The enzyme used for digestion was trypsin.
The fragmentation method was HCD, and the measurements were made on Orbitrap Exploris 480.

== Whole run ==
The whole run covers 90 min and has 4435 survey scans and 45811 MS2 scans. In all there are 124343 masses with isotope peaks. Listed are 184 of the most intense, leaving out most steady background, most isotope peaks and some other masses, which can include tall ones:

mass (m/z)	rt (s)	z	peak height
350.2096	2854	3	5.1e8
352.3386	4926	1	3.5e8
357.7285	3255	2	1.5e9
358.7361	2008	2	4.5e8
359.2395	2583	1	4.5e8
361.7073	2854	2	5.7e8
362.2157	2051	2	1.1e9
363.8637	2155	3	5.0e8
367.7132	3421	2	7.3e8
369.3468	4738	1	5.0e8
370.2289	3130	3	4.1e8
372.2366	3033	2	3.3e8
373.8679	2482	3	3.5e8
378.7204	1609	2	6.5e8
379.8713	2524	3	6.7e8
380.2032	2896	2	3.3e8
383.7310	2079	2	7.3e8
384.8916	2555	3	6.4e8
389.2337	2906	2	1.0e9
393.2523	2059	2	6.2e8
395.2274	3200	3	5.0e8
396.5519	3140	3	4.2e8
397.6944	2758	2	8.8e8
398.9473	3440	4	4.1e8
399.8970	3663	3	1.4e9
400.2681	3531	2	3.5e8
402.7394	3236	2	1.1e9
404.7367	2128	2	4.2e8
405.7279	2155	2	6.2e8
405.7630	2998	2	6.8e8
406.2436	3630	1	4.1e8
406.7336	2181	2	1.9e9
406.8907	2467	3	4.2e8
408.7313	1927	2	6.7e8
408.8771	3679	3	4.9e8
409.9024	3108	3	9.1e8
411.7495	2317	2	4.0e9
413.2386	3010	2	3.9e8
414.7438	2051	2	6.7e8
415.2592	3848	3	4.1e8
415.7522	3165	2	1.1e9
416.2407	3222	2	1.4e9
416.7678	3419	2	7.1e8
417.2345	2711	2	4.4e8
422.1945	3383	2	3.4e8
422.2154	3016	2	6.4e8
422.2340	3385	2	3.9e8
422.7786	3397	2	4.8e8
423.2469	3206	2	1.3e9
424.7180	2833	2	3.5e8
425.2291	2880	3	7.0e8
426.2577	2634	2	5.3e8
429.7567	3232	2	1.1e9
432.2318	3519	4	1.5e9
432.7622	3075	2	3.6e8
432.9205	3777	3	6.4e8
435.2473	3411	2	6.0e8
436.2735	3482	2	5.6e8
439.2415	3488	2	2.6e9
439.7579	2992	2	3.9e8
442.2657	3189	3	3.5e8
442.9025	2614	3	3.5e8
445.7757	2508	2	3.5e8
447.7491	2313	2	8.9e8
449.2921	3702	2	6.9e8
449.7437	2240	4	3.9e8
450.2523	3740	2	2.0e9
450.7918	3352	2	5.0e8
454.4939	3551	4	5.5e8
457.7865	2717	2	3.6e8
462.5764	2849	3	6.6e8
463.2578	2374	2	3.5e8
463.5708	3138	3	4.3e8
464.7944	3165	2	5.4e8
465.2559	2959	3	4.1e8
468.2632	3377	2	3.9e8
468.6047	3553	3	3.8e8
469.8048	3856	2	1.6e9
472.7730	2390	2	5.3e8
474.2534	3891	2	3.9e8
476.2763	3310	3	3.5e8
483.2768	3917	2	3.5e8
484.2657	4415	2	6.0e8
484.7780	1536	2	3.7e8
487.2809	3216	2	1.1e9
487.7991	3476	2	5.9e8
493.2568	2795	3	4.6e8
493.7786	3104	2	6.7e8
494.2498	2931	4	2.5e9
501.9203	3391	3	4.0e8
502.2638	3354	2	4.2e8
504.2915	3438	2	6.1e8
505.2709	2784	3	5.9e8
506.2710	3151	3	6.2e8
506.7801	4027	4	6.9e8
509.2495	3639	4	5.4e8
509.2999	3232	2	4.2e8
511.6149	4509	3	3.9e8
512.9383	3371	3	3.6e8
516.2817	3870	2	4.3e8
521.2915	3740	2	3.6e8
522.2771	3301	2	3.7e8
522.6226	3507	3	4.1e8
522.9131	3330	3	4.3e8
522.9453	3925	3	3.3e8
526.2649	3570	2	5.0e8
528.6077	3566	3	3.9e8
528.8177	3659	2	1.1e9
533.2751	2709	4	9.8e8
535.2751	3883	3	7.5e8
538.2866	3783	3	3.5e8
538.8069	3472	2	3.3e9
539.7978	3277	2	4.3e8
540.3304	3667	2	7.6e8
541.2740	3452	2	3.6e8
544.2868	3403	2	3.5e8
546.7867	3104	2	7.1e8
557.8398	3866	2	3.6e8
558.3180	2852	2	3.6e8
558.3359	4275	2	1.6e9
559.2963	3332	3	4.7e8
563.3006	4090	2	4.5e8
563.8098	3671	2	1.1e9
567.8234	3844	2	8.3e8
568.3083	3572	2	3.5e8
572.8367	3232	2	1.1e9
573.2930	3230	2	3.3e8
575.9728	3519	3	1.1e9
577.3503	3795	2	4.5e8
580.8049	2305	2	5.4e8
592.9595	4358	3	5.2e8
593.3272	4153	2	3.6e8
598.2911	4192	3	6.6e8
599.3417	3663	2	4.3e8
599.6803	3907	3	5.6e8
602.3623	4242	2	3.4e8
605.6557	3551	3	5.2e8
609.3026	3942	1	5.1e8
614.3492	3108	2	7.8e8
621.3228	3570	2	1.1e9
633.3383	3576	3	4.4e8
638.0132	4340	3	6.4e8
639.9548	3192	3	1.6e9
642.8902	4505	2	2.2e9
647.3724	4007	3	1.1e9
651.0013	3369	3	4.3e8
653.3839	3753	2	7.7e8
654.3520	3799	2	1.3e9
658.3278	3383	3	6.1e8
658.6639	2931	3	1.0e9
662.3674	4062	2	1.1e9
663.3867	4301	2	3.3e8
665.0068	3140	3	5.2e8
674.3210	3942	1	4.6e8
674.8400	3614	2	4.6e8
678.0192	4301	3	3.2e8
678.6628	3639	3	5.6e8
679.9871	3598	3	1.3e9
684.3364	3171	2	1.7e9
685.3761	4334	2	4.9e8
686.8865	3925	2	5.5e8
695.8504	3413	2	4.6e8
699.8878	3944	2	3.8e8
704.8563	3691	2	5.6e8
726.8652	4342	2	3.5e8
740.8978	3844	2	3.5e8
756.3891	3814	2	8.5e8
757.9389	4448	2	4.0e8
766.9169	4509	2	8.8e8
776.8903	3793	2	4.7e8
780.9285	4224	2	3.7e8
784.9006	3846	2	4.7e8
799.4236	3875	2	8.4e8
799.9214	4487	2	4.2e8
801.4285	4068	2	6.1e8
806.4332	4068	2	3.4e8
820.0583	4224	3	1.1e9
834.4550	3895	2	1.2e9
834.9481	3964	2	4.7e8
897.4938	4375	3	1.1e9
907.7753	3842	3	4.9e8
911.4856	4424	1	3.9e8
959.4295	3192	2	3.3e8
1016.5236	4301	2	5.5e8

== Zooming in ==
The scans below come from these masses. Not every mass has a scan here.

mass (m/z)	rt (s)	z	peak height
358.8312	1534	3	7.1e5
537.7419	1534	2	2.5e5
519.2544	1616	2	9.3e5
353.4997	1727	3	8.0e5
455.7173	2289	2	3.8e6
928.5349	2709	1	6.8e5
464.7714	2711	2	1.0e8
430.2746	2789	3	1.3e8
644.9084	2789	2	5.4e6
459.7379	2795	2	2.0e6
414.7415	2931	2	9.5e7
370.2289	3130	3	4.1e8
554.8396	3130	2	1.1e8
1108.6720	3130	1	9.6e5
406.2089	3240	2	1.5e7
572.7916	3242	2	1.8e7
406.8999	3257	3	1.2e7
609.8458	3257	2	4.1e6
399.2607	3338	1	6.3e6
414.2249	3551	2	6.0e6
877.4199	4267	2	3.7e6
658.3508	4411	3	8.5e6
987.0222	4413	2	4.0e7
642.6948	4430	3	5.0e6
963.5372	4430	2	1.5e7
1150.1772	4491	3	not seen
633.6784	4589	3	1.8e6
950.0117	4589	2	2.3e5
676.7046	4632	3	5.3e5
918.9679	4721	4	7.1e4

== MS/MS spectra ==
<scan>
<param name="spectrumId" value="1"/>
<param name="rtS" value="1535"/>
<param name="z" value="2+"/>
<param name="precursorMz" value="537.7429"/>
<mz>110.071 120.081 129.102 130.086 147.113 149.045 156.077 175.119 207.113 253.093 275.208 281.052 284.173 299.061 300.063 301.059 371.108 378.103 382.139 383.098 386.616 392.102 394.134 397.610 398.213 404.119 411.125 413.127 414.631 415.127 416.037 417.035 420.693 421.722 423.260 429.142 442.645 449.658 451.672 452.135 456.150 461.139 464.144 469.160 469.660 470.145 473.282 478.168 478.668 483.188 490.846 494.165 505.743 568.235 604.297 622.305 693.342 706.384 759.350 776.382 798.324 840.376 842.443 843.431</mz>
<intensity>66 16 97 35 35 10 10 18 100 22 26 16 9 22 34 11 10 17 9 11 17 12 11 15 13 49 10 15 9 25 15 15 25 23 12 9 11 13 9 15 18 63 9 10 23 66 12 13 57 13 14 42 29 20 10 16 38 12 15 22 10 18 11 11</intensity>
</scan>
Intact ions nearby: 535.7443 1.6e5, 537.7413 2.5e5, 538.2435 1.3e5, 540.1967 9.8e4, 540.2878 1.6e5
Match: SFM(ox)ASHNHK (90%)
Fragment ions:
ion	m/z
immonium H	110.071
immonium F	120.081
y1-H2O	129.102
y1-NH3	130.086
y1	147.113
a2	207.113
y2	284.173
b3	382.139
y3	398.213
y7²⁺	420.693
p-CH4SO²⁺	505.743
y5-H2O	604.297
y5	622.305
y6	693.342
y7-CH4SO	776.382
y7	840.376

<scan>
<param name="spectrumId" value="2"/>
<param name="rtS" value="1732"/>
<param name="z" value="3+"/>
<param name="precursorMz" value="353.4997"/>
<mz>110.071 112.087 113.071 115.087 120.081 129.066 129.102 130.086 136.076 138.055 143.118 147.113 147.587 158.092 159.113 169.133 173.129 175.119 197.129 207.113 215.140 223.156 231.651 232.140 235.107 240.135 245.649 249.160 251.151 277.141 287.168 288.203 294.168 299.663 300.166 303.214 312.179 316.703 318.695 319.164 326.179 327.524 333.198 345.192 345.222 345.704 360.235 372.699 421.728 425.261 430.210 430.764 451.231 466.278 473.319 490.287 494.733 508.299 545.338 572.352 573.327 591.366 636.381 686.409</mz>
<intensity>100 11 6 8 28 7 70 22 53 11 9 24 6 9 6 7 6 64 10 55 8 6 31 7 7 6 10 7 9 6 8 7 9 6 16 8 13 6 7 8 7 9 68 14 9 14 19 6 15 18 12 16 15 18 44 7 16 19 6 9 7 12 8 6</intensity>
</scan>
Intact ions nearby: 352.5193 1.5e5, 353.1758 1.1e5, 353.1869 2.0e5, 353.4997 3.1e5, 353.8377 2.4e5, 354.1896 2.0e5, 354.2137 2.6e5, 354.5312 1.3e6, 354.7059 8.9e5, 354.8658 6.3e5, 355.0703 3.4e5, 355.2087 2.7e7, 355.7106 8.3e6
Match: no confident match

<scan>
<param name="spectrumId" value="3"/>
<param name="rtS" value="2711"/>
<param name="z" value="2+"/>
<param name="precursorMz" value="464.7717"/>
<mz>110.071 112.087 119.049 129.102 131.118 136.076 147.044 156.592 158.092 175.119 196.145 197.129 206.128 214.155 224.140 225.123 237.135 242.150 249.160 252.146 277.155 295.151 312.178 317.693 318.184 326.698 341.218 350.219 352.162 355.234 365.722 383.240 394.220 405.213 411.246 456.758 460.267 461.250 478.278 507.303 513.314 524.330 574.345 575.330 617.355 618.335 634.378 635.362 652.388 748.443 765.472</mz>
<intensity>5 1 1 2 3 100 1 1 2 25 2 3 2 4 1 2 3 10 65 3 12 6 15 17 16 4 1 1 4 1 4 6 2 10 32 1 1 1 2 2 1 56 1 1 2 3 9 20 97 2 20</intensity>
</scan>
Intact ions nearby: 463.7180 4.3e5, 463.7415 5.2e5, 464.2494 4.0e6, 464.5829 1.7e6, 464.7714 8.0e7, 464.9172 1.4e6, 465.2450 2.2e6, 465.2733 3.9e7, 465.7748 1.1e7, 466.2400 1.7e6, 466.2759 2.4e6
Match: YLQIVHR (99%)
Fragment ions:
ion	m/z
immonium H	110.071
immonium R-NH3	112.087
immonium Y	136.076
y1-NH3	158.092
y1	175.119
internal LQ-CO	214.155
internal VH	237.135
internal LQ	242.150
a2	249.160
b2	277.155
y2-NH3	295.151
y2	312.178
y5-NH3²⁺	318.184
y5²⁺	326.698
internal QIV	341.218
internal IVH	350.219
internal LQI	355.234
y6²⁺	383.240
y3-NH3	394.220
b3	405.213
y3	411.246
internal QIVH	478.278
y4-NH3	507.303
y4	524.330
y5-NH3	635.362
y5	652.388
y6-NH3	748.443
y6	765.472

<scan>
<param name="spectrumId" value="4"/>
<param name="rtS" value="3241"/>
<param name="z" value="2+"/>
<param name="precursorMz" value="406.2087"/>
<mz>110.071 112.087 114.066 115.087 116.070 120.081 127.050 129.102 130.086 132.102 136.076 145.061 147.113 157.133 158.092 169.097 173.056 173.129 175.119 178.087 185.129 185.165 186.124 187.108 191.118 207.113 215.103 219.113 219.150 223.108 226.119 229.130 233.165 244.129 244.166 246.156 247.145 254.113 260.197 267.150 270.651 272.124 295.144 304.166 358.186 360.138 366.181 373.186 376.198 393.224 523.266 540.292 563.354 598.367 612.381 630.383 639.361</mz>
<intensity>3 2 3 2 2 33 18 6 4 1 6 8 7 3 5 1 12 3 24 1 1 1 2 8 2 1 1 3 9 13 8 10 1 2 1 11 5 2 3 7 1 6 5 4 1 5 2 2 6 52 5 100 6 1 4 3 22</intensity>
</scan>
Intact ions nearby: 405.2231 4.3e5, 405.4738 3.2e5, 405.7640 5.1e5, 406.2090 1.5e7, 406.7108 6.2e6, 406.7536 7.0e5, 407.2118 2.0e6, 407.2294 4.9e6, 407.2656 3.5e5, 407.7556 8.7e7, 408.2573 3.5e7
Match: GDVFFAR (95%)
Fragment ions:
ion	m/z
immonium R-NH3	112.087
immonium F	120.081
a2	145.061
y1-NH3	158.092
b2	173.056
y1	175.119
internal DV-CO	187.108
internal FA-CO	191.118
internal DV	215.103
internal FA	219.113
internal VF-CO	219.150
y2-NH3	229.130
a3	244.129
y2	246.156
internal VF	247.145
b3-H2O	254.113
internal FF-CO	267.150
y4²⁺	270.651
b3	272.124
internal FF	295.144
internal FFA	366.181
y3-NH3	376.198
y3	393.224
y4-NH3	523.266
y4	540.292
y5	639.361

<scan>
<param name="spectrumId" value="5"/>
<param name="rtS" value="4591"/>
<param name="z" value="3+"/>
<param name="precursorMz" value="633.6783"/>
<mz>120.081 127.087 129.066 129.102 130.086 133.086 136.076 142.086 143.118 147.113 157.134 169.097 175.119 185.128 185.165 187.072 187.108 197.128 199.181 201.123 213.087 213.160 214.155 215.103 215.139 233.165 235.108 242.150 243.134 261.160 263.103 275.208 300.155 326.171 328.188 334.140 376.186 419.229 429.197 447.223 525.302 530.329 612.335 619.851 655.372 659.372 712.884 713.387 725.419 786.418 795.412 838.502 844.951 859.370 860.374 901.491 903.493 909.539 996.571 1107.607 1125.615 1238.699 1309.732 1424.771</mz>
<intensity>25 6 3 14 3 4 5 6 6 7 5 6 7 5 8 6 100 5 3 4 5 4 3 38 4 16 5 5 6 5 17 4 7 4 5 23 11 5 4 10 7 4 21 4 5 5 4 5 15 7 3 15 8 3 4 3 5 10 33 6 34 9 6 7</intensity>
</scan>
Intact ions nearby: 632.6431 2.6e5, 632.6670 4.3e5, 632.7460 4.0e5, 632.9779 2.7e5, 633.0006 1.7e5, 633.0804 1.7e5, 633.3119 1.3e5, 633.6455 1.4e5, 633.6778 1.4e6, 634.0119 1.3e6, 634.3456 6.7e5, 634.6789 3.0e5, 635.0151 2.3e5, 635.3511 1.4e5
Match: DVIFDALESALISSYKK (99%)
Fragment ions:
ion	m/z
immonium F	120.081
y1-H2O	129.102
y1-NH3	130.086
immonium Y	136.076
y1	147.113
internal AL-CO	157.134
internal AL	185.128
internal VI-CO	185.165
internal DA	187.072
a2	187.108
internal IS	201.123
internal VI	213.160
b2	215.103
internal LE-CO	215.139
internal IF-CO	233.165
internal FD-CO	235.108
internal LE	243.134
internal IF	261.160
internal FD	263.103
y2	275.208
internal DAL	300.155
b3	328.188
internal FDA	334.140
internal IFD	376.186
internal DALE	429.197
internal IFDA	447.223
y4	525.302
y5	612.335
y11²⁺	619.851
y12²⁺	655.372
y13²⁺	712.884
y13²⁺ isotope	713.387
y6	725.419
y14²⁺	786.418
y7	838.502
y8	909.539
y9	996.571
y10-H2O	1107.607
y10	1125.615
y11	1238.699
y12	1309.732
y13	1424.771

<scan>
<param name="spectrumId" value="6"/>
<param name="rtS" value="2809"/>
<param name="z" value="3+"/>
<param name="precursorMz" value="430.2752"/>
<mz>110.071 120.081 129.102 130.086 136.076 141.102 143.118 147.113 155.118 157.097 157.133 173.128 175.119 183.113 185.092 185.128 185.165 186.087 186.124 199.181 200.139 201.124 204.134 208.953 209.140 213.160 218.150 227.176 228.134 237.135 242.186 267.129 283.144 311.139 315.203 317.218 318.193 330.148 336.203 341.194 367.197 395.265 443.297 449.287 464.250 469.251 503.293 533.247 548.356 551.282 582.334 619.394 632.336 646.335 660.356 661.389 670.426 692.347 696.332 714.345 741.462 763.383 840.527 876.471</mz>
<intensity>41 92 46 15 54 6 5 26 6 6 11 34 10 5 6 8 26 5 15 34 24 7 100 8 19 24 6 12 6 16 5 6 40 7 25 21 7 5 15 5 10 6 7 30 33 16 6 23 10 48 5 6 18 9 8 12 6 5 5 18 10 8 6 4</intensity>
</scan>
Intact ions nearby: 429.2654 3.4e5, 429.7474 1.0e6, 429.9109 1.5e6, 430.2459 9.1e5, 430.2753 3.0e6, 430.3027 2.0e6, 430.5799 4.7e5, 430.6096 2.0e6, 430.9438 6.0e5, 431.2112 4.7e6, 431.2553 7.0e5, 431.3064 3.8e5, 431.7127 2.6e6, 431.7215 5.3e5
Match: HVVIVANLKPAK (99%)
Fragment ions:
ion	m/z
immonium H	110.071
y1-H2O	129.102
y1-NH3	130.086
y1	147.113
y2-H2O	200.139
y2-NH3	201.124
a2	209.140
y2	218.150
b2	237.135
y3	315.203
b3-H2O	318.193
b3	336.203
y4	443.297
b4	449.287
b5	548.356
b6	619.394
y6	670.426
y7	741.462
y8	840.527
Probable co-eluting peptide: NLAIIAHVDHGK, charge 3, m/z 429.91; its peaks: y2 204.134, b2 228.134, y3 341.194, y6 692.347, y7 763.383, y8 876.471

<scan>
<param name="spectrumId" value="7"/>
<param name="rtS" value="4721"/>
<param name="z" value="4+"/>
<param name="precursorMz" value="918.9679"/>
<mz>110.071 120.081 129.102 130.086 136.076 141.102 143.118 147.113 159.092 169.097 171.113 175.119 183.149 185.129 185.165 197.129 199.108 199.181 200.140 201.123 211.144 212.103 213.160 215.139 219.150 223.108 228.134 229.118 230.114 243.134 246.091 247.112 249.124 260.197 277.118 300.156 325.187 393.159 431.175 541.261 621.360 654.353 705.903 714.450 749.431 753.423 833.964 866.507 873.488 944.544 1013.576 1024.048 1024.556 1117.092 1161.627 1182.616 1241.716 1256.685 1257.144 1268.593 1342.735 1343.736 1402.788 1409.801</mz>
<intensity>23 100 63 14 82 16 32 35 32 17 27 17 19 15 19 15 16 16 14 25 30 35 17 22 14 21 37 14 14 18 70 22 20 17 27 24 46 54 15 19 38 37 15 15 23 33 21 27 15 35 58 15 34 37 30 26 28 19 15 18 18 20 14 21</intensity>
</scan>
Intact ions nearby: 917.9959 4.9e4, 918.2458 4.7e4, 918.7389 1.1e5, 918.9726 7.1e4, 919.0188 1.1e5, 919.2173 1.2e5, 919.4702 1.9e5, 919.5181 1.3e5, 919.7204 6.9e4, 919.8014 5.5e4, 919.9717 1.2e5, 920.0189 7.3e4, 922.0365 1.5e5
Match: GAVADYTGMYLSTELSDALFGTPAPTVTEANLGVIK (30%); alternatively GAVADYTGMYISTELSDALFGTPAPTVTEANLGVIK (30%)
Fragment ions (first sequence):
ion	m/z
immonium F	120.081
y1-H2O	129.102
y1-NH3	130.086
immonium Y	136.076
y1	147.113
a3	200.140
b3	228.134
y2	260.197
internal DAL	300.156
y12²⁺	621.360
y7	714.450
y9	944.544
y12	1241.716
y14	1409.801

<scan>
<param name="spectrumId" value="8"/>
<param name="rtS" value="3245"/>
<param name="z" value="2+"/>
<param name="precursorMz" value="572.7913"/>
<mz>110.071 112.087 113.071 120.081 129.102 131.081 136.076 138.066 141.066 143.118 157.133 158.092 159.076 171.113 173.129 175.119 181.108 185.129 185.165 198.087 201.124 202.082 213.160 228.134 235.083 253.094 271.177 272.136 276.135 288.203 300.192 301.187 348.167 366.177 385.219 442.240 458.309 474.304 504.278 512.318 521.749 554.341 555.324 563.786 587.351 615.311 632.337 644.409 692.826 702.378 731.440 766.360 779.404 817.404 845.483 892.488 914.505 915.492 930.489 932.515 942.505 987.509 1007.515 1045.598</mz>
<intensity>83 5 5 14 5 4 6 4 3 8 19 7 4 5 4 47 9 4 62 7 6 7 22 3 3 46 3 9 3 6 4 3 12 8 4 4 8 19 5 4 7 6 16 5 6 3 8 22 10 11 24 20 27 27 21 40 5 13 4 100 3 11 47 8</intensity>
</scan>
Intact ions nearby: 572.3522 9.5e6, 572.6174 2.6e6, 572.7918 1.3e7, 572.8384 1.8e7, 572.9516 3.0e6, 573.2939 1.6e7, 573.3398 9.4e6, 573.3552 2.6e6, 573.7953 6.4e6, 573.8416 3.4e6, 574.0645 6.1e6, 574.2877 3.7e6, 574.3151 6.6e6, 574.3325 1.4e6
Match: HDIFQTLDR (99%)
Fragment ions:
ion	m/z
immonium H	110.071
immonium R-NH3	112.087
immonium F	120.081
y1-NH3	158.092
y1	175.119
b2-H2O	235.083
b2	253.094
y2-H2O	272.136
b3-H2O	348.167
b3	366.177
y3-H2O	385.219
y4	504.278
p-H2O²⁺	563.786
y5-NH3	615.311
y5	632.337
y6	779.404
y7	892.488
y8	1007.515
Probable co-eluting peptide: VLSNSGISVIR, charge 2, m/z 572.84; its peaks: b2 213.160, y2 288.203, b3 300.192, y4 474.304, y6 644.409, y7 731.440, y8 845.483, y9 932.515, y10 1045.598

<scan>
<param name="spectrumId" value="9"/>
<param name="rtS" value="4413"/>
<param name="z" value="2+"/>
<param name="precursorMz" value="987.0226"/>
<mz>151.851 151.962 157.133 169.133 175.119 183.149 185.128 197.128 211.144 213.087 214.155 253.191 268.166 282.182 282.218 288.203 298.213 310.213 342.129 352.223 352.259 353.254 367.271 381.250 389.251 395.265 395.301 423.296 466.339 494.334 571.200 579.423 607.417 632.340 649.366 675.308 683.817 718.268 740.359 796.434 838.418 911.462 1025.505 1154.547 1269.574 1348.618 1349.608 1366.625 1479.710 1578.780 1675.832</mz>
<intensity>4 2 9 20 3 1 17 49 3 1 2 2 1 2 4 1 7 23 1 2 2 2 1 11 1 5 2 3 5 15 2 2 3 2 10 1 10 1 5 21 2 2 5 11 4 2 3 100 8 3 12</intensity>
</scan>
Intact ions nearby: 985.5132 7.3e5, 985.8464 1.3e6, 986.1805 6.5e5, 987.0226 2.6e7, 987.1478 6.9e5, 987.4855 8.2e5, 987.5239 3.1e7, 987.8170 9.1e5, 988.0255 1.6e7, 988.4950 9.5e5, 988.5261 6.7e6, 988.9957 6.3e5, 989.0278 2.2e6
Match: ALLPVIPDENDFPYTIR (99%)
Fragment ions:
ion	m/z
a2	157.133
internal PV-CO	169.133
y1	175.119
internal LP-CO	183.149
b2	185.128
internal PV	197.128
internal LP	211.144
internal PD	213.087
y2	288.203
b3	298.213
internal LPV	310.213
internal PDE	342.129
a4	367.271
y3	389.251
b4	395.265
internal LLPV	423.296
a5	466.339
b5	494.334
internal PDEND	571.200
a6	579.423
b6	607.417
y5-NH3	632.340
y5	649.366
y11-NH3²⁺	675.308
y11²⁺	683.817
internal PDENDF	718.268
y12²⁺	740.359
y6	796.434
y14²⁺	838.418
y7	911.462
y8	1025.505
y9	1154.547
y10	1269.574
y11-H2O	1348.618
y11-NH3	1349.608
y11	1366.625
y12	1479.710
y13	1578.780
y14	1675.832

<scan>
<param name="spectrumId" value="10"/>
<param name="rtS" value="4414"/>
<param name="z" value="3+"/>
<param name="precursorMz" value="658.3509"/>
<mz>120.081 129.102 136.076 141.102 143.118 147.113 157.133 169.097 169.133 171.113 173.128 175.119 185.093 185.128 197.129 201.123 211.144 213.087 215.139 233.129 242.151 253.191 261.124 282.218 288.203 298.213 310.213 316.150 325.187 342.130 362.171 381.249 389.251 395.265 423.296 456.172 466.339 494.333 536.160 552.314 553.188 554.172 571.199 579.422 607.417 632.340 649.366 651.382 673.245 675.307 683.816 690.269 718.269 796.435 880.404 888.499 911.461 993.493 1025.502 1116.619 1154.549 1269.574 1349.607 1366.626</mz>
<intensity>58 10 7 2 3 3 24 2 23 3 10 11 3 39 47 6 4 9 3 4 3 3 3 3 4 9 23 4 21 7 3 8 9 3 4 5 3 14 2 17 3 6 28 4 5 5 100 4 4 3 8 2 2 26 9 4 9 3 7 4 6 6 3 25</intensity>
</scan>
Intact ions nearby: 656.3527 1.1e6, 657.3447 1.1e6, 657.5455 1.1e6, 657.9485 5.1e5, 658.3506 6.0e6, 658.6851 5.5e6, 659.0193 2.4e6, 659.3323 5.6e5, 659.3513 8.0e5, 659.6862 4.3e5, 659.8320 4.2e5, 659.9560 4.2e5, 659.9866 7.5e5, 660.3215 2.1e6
The same neutral mass as scan 9, at another charge and at about the same time. Recurring here: scan 9's y5, y6, y7, y8, y9, y10, y11 and y11²⁺.
Match: ALLPVIPDENDFPYTIR (99%)
Fragment ions:
ion	m/z
immonium F	120.081
immonium Y	136.076
a2	157.133
internal PV-CO	169.133
y1	175.119
internal PD-CO	185.093
b2	185.128
internal PV	197.129
internal LP	211.144
internal PD	213.087
internal TI	215.139
internal PY-CO	233.129
internal PY	261.124
y2	288.203
b3	298.213
internal LPV	310.213
y5²⁺	325.187
internal PDE	342.130
internal PYT	362.171
y3	389.251
b4	395.265
internal LLPV	423.296
internal PDEN	456.172
a5	466.339
b5	494.333
y4	552.314
internal PDEND	571.199
a6	579.422
b6	607.417
y5-NH3	632.340
y5	649.366
y11-NH3²⁺	675.307
y11²⁺	683.816
internal PDENDF	718.269
y6	796.435
y7	911.461
y8	1025.502
y9	1154.549
y10	1269.574
y11-NH3	1349.607
y11	1366.626

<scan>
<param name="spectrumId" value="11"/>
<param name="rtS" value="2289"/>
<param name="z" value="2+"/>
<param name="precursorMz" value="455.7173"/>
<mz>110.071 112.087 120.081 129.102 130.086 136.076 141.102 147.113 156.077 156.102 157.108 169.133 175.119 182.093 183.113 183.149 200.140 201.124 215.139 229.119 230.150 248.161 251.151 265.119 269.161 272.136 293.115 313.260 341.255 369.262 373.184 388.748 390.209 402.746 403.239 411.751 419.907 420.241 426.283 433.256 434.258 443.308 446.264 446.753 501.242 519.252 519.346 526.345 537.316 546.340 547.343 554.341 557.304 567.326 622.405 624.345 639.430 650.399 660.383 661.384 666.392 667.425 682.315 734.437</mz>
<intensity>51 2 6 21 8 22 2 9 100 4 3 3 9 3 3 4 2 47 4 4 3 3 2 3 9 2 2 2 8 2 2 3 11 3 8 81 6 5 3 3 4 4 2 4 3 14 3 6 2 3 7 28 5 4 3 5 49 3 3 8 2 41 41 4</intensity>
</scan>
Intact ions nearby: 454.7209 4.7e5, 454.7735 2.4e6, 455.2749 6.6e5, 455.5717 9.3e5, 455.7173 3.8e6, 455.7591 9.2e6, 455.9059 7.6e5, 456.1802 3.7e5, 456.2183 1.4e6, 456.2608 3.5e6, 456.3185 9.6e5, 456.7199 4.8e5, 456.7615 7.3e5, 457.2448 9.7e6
Match: DIYETNR (60%)
Fragment ions:
ion	m/z
immonium R-NH3	112.087
immonium Y	136.076
y1-H2O	157.108
y1	175.119
a2	201.124
b2	229.119
y2-NH3	272.136
y3-NH3	373.184
y3	390.209
y4-H2O	501.242
y4	519.252
y5	682.315

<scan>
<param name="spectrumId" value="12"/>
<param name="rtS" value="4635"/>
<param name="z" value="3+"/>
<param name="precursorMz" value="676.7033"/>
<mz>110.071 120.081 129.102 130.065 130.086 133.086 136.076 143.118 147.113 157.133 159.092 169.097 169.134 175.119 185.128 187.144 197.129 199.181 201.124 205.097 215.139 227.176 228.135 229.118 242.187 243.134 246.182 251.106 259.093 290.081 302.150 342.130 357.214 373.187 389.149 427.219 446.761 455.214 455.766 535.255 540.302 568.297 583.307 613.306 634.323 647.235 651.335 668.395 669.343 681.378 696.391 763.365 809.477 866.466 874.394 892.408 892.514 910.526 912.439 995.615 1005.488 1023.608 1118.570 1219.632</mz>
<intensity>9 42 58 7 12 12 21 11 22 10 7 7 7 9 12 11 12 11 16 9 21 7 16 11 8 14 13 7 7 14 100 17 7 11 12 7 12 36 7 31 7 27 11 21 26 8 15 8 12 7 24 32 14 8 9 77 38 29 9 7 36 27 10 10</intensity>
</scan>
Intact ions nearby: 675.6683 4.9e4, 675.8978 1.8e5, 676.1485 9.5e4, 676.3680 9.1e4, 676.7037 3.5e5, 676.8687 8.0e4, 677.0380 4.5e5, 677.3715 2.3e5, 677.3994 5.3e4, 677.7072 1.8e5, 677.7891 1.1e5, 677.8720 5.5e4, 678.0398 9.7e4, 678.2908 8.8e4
Match: KIPEDILTLIEEVC(cam)EVK (99%)
Fragment ions:
ion	m/z
y1-H2O	129.102
y1-NH3	130.086
y1	147.113
internal LT-CO	187.144
internal LT-H2O	197.129
internal IL-CO	199.181
internal DI-CO	201.124
internal LT	215.139
internal IL	227.176
internal DI	229.118
b2	242.187
internal IE	243.134
y2	246.182
internal EE	259.093
internal C(cam)E	290.081
internal PED	342.130
y3-H2O	357.214
internal EVC(cam)	389.149
b8-H2O²⁺	446.761
internal IPED	455.214
b8²⁺	455.766
y4	535.255
internal PEDIL	568.297
b5	583.307
y5	634.323
a6	668.395
internal PEDILT	669.343
b6	696.391
y6	763.365
b7	809.477
y7-H2O	874.394
y7	892.408
b8-H2O	892.514
b8	910.526
a9	995.615
y8	1005.488
b9	1023.608
y9	1118.570
y10	1219.632

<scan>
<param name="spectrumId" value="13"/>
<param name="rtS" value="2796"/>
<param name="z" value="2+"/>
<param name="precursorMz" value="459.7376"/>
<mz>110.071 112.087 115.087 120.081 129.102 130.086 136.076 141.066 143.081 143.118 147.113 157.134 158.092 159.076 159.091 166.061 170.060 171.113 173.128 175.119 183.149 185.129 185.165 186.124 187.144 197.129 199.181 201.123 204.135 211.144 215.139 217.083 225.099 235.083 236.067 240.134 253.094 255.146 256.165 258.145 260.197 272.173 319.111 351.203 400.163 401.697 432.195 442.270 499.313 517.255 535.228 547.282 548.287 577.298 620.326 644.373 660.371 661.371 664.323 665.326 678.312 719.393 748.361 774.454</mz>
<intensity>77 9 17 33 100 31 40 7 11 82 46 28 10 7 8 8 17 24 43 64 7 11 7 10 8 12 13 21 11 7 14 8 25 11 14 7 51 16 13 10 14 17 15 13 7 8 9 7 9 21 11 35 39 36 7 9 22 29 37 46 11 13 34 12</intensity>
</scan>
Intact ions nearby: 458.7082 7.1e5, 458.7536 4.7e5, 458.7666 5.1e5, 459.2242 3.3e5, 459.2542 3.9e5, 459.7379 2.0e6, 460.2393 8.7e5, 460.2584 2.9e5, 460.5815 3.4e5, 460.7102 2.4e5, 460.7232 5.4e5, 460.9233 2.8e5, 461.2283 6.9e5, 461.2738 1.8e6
Match: GLGNPEGFK (55%)
Fragment ions:
ion	m/z
immonium F	120.081
y1-H2O	129.102
y1-NH3	130.086
a2	143.118
y1	147.113
b2	171.113
y3	351.203
y5	577.298
y7	748.361

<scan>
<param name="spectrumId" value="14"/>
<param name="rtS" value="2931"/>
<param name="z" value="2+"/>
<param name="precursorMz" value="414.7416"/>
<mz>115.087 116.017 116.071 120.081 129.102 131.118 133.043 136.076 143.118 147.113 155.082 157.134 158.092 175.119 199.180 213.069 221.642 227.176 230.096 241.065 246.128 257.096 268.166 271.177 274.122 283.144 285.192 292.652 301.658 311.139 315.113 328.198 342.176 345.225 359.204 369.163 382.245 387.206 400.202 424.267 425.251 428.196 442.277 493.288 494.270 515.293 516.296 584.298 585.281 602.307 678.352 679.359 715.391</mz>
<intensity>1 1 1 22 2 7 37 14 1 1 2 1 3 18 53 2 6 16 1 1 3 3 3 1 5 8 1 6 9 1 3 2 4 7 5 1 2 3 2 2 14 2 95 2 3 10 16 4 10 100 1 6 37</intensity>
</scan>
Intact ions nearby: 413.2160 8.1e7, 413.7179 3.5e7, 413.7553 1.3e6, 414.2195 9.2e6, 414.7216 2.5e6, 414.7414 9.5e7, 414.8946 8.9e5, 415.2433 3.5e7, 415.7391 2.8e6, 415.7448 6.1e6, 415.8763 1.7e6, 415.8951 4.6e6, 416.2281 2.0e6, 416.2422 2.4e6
Match: ILC(cam)PGLR (98%)
Fragment ions:
ion	m/z
immonium C(cam)	133.043
internal PG	155.082
y1-NH3	158.092
y1	175.119
a2	199.180
y4²⁺	221.642
b2	227.176
internal LC(cam)-CO	246.128
internal PGL	268.166
y2-NH3	271.177
internal LC(cam)	274.122
y5²⁺	301.658
internal C(cam)PG	315.113
y3-NH3	328.198
y3	345.225
b3	387.206
y4-H2O	424.267
y4-NH3	425.251
internal LC(cam)PG	428.196
y4	442.277
y5-NH3	585.281
y5	602.307
y6	715.391

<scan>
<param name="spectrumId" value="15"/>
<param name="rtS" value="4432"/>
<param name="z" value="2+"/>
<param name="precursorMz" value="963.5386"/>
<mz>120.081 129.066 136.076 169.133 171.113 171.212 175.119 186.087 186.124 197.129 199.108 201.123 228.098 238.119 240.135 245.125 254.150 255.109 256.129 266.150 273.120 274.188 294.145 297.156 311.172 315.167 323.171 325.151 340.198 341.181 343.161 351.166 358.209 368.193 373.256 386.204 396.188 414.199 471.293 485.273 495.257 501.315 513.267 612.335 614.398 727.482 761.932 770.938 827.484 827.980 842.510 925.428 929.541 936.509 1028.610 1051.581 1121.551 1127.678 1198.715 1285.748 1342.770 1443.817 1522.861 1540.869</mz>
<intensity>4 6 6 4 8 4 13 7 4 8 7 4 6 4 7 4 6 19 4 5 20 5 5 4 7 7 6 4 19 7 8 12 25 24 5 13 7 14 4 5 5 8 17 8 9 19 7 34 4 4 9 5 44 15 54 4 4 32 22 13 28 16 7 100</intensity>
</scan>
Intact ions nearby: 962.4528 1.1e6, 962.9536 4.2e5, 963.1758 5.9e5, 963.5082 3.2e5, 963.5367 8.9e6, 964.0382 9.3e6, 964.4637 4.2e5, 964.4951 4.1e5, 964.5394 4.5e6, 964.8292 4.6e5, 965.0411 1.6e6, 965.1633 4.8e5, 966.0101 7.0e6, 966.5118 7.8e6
Match: GAGSLPTGSAVVSDIIQVVR (99%)
Fragment ions:
ion	m/z
b2	129.066
internal AV	171.113
y1	175.119
b3	186.087
internal PT	199.108
internal SL	201.123
internal PTG-H2O	238.119
a4	245.125
b4-H2O	255.109
internal PTG	256.129
b4	273.120
y2	274.188
internal GSAV	315.167
internal PTGS	343.161
a5	358.209
b5-H2O	368.193
y3	373.256
b5	386.204
internal PTGSA	414.199
y4	501.315
internal PTGSAV	513.267
y5	614.398
y6	727.482
y15-H2O²⁺	761.932
y15²⁺	770.938
y16²⁺	827.484
y16²⁺ isotope	827.980
y7	842.510
y8	929.541
y9	1028.610
y10	1127.678
y11	1198.715
y12	1285.748
y13	1342.770
y14	1443.817
y15-H2O	1522.861
y15	1540.869

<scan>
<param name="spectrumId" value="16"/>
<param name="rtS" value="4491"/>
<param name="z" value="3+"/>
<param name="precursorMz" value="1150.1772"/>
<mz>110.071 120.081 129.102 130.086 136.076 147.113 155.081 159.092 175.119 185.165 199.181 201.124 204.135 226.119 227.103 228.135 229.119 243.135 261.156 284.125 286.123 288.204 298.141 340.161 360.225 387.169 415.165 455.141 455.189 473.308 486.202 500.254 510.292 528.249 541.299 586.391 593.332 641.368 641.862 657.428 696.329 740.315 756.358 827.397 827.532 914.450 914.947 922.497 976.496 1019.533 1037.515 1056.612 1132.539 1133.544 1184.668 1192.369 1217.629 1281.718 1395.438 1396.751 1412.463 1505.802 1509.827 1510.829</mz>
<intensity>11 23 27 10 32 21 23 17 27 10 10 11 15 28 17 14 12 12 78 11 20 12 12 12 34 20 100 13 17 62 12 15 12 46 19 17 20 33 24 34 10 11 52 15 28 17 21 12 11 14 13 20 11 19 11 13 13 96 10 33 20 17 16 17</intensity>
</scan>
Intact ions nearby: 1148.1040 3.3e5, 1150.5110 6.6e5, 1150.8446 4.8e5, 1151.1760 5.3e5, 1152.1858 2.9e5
Match: C(cam)MYC(cam)GNC(cam)YTMAPGMEIIDPQNDGIAILVGGK (99%)
Fragment ions:
ion	m/z
y1-H2O	129.102
y1-NH3	130.086
immonium Y	136.076
y1	147.113
internal PG	155.081
internal ID-CO	201.124
y2	204.135
internal PQ	226.119
internal ID	229.119
internal EI	243.135
y3	261.156
internal PGM	286.123
internal PQN	340.161
y4	360.225
internal PGME	415.165
b3	455.141
internal DPQN	455.189
y5	473.308
internal PGMEI	528.249
y6	586.391
y13²⁺	641.368
y7	657.428
y9	827.532
y11	1056.612
y12	1184.668
b9-H2O	1192.369
y13	1281.718
b11-NH3	1395.438
y14	1396.751
b11	1412.463
y15	1509.827
y15 isotope	1510.829

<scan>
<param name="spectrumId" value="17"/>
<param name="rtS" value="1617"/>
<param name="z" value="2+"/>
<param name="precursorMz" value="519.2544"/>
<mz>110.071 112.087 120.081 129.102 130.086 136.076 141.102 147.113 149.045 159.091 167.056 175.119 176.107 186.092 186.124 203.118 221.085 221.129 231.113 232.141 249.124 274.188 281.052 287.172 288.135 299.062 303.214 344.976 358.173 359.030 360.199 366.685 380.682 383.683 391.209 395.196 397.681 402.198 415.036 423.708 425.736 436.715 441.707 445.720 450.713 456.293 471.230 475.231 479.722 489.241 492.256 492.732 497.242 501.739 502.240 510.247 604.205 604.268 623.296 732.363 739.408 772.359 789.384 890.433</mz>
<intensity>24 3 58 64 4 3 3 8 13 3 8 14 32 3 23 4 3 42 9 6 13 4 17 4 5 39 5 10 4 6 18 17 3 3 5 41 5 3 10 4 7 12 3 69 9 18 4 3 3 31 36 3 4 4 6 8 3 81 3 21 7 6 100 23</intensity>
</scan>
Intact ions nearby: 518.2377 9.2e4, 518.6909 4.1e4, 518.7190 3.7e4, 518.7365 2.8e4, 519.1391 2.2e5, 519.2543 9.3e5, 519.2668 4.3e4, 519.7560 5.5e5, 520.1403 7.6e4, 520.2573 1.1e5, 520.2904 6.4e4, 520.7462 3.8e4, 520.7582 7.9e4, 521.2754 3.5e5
Match: FTGKDEQGR (99%)
Fragment ions:
ion	m/z
immonium R-NH3	112.087
immonium F	120.081
y1	175.119
internal GK	186.124
a2	221.129
b2-H2O	231.113
y2	232.141
b2	249.124
internal TGK	287.172
b3-H2O	288.135
y6-NH3²⁺	358.173
y3	360.199
y6²⁺	366.685
y7²⁺	395.196
internal TGKD	402.198
y8-H2O²⁺	436.715
y8²⁺	445.720
y4-H2O	471.230
y4	489.241
p-H2O²⁺	510.247
y5	604.268
y6	732.363
y7-NH3	772.359
y7	789.384
y8	890.433

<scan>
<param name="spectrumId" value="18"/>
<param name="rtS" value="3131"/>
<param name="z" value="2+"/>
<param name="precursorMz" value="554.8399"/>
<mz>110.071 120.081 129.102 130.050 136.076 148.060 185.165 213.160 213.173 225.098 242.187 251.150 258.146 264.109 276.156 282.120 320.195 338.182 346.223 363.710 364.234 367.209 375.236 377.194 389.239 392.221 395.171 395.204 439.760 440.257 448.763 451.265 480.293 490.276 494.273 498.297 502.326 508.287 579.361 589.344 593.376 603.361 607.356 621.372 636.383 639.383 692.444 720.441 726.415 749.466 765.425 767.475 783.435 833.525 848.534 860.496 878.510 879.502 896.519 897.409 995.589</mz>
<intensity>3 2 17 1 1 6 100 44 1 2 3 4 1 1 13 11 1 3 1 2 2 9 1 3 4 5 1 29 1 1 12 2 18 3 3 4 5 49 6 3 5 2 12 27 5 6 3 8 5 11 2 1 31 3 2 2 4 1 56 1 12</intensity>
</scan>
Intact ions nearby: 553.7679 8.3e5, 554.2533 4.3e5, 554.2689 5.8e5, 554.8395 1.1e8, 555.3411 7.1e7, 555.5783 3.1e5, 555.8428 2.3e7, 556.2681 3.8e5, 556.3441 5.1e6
Match: IVIGSHILKE (99%)
Fragment ions:
ion	m/z
immonium H	110.071
y1-H2O	130.050
y1	148.060
a2	185.165
b2	213.160
internal SH	225.098
internal LK	242.187
internal HI	251.150
y2-H2O	258.146
internal GSH-H2O	264.109
y2	276.156
internal GSH	282.120
y5²⁺	320.195
internal SHI	338.182
y6²⁺	363.710
internal HIL	364.234
y3	389.239
y7²⁺	392.221
internal IGSH	395.204
y8-H2O²⁺	439.760
y8²⁺	448.763
internal SHIL	451.265
y9²⁺	498.297
y4	502.326
a6	579.361
b6-H2O	589.344
b6	607.356
y5-H2O	621.372
y5	639.383
a7	692.444
b7	720.441
y6	726.415
y7-H2O	765.425
y7	783.435
b8	833.525
y8-H2O	878.510
y8	896.519
y9	995.589

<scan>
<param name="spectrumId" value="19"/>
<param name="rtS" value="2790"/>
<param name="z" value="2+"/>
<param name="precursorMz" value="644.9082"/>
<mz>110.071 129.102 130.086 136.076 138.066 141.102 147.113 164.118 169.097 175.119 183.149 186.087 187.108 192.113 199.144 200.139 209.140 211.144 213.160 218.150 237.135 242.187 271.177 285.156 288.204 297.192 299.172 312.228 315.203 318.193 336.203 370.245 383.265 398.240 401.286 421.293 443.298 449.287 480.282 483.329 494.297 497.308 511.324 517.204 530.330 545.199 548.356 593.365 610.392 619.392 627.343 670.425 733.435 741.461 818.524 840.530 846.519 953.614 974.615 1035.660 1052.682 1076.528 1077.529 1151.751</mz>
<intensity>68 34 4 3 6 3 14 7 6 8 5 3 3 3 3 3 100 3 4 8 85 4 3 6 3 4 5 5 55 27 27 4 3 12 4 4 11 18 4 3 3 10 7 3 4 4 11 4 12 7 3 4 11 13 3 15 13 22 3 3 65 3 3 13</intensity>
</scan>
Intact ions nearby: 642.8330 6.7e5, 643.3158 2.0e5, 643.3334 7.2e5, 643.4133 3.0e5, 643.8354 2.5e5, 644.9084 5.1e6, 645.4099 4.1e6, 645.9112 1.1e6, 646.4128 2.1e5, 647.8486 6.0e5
Same neutral mass as scan 6, in a different charge state and at about the same time. The peaks in common include that scan's b6, y1, y2, y3, y4, y6, y7 and y8.
Match: HVVIVANLKPAK (99%)
Fragment ions:
ion	m/z
immonium H	110.071
y1-H2O	129.102
y1-NH3	130.086
internal PA-CO	141.102
y1	147.113
internal PA	169.097
internal AN	186.087
internal VV	199.144
y2-H2O	200.139
a2	209.140
internal VI	213.160
y2	218.150
b2	237.135
internal LK	242.187
internal VAN	285.156
y3-H2O	297.192
internal ANL	299.172
internal VVI	312.228
y3	315.203
b3-H2O	318.193
b3	336.203
internal VIVA	383.265
internal IVAN	398.240
a4	421.293
y4	443.298
b4	449.287
b5	548.356
b6	619.392
y6	670.425
b7	733.435
y7	741.461
a8	818.524
y8	840.530
b8	846.519
y9	953.614
b9	974.615
y10-NH3	1035.660
y10	1052.682
y11	1151.751

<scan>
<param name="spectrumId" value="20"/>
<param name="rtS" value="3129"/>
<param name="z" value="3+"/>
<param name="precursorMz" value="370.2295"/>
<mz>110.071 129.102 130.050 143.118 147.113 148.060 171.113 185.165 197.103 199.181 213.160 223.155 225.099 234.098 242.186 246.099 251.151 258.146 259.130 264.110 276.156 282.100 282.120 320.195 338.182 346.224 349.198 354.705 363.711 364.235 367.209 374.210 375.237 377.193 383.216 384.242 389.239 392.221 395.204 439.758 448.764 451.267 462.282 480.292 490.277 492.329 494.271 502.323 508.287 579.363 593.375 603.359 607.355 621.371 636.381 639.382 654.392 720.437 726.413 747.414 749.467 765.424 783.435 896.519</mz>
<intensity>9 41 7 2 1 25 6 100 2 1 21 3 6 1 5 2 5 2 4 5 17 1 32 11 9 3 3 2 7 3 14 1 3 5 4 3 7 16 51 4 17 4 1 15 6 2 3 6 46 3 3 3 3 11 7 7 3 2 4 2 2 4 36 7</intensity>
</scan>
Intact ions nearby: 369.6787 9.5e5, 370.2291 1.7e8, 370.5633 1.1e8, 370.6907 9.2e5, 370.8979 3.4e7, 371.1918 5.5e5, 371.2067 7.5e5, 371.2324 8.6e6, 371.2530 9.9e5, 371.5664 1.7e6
The same neutral mass as scan 18, in a different charge state and at about the same time. Shared peaks include scan 18's y5, y5²⁺, y6, y6²⁺, y7, y7²⁺, y8 and y8²⁺.
Match: IVIGSHILKE (99%)
Fragment ions:
ion	m/z
immonium H	110.071
y1-H2O	130.050
internal IG-CO	143.118
y1	148.060
internal IG	171.113
a2	185.165
internal SH-CO	197.103
b2	213.160
internal HI-CO	223.155
internal SH	225.099
internal LK	242.186
internal HI	251.151
y2-H2O	258.146
y2-NH3	259.130
internal GSH-H2O	264.110
y2	276.156
internal GSH	282.120
y5²⁺	320.195
internal SHI	338.182
y6-H2O²⁺	354.705
y6²⁺	363.711
internal HIL	364.235
y7-H2O²⁺	383.216
y3	389.239
y7²⁺	392.221
internal IGSH	395.204
y8-H2O²⁺	439.758
y8²⁺	448.764
internal SHIL	451.267
internal HILK	492.329
y4	502.323
a6	579.363
b6	607.355
y5-H2O	621.371
y5	639.382
b7	720.437
y6	726.413
y7-H2O	765.424
y7	783.435
y8	896.519

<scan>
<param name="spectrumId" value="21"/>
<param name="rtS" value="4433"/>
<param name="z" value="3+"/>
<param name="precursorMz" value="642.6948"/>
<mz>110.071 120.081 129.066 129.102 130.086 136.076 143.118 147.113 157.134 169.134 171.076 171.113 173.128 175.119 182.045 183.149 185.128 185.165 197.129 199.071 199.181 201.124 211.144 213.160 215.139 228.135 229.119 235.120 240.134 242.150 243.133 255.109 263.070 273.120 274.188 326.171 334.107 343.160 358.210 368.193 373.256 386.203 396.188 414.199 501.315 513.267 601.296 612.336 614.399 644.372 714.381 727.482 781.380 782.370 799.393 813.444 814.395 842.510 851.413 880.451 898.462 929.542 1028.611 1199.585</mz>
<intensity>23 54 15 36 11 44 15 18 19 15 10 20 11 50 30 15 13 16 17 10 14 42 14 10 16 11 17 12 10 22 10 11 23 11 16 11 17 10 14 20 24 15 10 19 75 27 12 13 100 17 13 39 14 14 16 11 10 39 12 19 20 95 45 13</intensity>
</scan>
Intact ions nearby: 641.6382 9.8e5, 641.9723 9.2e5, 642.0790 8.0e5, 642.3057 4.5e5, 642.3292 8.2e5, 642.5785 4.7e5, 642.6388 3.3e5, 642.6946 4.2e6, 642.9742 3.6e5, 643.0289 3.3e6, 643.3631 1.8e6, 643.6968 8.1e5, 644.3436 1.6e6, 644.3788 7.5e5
The same neutral mass as scan 15, at another charge and at about the same time. Recurring here: that scan's y2, y3, y4, y5, y6, y7, y8 and y9.
Match: GAGSLPTGSAVVSDIIQVVR (99%)
Fragment ions:
ion	m/z
b2	129.066
internal AV-CO	143.118
internal AV	171.113
internal SL-CO	173.128
y1	175.119
internal LP-CO	183.149
internal SL	201.124
internal LP	211.144
internal QV	228.135
internal DI	229.119
internal IQ	242.150
b4-H2O	255.109
b4	273.120
y2	274.188
internal PTGS	343.160
a5	358.210
b5-H2O	368.193
y3	373.256
b5	386.203
internal PTGSA	414.199
y4	501.315
internal PTGSAV	513.267
y5	614.399
y6	727.482
b10-H2O	781.380
b10	799.393
y7	842.510
b11-H2O	880.451
b11	898.462
y8	929.542
y9	1028.611
b14	1199.585

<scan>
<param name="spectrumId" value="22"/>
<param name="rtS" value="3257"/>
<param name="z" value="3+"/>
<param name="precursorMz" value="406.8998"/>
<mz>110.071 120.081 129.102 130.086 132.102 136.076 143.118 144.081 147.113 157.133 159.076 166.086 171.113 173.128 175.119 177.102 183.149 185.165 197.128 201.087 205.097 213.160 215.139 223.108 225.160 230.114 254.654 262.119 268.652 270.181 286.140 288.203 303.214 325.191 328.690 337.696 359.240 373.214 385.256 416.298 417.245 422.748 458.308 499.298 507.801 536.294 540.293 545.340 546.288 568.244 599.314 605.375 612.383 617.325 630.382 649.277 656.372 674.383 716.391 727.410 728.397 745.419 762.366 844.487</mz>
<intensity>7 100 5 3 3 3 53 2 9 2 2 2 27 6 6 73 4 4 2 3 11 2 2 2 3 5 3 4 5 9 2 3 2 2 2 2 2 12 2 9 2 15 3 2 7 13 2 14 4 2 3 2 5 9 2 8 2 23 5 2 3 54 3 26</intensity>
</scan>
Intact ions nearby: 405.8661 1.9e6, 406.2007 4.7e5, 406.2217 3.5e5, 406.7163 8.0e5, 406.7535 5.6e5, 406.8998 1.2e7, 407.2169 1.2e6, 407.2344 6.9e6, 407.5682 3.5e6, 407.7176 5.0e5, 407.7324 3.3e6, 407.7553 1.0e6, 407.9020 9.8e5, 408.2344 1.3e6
Match: GFGIVAEEIRK (99%)
Fragment ions:
ion	m/z
immonium F	120.081
y1-H2O	129.102
y1-NH3	130.086
internal GI-CO	143.118
y1	147.113
internal GI	171.113
a2	177.102
internal IV-CO	185.165
internal AE	201.087
b2	205.097
internal IV	213.160
b3	262.119
internal GIV	270.181
y2	303.214
y5-H2O²⁺	328.690
y5²⁺	337.696
y6²⁺	373.214
y3	416.298
y7²⁺	422.748
y9²⁺	507.801
y4	545.340
y5-H2O	656.372
y5	674.383
y6-H2O	727.410
y6-NH3	728.397
y6	745.419
y7	844.487

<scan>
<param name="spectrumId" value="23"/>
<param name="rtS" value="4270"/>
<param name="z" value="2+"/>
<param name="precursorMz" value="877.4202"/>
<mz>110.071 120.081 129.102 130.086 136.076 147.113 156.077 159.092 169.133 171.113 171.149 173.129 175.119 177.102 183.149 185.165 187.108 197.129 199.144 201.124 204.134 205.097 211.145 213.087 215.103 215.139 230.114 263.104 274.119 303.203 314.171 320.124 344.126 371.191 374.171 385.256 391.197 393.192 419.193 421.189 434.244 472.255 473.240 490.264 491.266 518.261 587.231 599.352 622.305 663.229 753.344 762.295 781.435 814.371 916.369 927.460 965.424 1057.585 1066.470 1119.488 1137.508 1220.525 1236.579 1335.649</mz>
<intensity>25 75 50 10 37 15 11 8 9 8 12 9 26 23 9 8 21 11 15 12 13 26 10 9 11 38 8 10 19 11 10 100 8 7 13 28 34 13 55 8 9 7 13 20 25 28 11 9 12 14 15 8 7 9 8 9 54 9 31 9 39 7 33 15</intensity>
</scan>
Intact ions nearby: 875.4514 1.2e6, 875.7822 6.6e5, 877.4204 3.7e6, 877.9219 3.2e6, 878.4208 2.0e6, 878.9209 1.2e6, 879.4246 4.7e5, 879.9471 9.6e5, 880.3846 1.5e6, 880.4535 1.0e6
Match: GFDVVVATPDMMGMVGK (99%)
Fragment ions:
ion	m/z
immonium F	120.081
y1-H2O	129.102
y1-NH3	130.086
y1	147.113
internal VA	171.113
internal VV-CO	171.149
a2	177.102
y2-NH3	187.108
internal VV	199.144
y2	204.134
b2	205.097
internal PD	213.087
internal DV	215.103
internal FD	263.104
y3	303.203
internal DVV	314.171
b3	320.124
internal PDM	344.126
a4	391.197
b4	419.193
y4	434.244
a5	490.264
y5	491.266
b5	518.261
y6	622.305
internal PDMMGM	663.229
y7	753.344
y9	965.424
y10	1066.470
y11	1137.508
y12	1236.579
y13	1335.649

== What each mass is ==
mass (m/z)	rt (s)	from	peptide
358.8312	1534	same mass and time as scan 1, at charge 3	SFM(ox)ASHNHK
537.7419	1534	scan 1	SFM(ox)ASHNHK
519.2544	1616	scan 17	FTGKDEQGR
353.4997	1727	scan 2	unknown
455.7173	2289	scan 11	DIYETNR (uncertain)
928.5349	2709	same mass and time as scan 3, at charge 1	YLQIVHR
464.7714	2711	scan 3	YLQIVHR
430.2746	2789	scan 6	HVVIVANLKPAK
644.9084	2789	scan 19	HVVIVANLKPAK
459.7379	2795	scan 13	GLGNPEGFK (uncertain)
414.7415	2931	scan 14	ILC(cam)PGLR
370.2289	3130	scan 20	IVIGSHILKE
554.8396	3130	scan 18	IVIGSHILKE
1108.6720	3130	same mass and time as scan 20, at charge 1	IVIGSHILKE
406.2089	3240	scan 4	GDVFFAR
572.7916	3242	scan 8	HDIFQTLDR
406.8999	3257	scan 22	GFGIVAEEIRK
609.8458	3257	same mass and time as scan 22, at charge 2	GFGIVAEEIRK
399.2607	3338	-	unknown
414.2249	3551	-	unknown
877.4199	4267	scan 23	GFDVVVATPDMMGMVGK
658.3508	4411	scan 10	ALLPVIPDENDFPYTIR
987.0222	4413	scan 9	ALLPVIPDENDFPYTIR
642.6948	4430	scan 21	GAGSLPTGSAVVSDIIQVVR
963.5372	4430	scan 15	GAGSLPTGSAVVSDIIQVVR
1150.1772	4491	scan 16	C(cam)MYC(cam)GNC(cam)YTMAPGMEIIDPQNDGIAILVGGK
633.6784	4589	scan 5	DVIFDALESALISSYKK
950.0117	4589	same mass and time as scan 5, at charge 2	DVIFDALESALISSYKK
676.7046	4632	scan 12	KIPEDILTLIEEVC(cam)EVK
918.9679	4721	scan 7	GAVADYTGMYLSTELSDALFGTPAPTVTEANLGVIK (only a guess)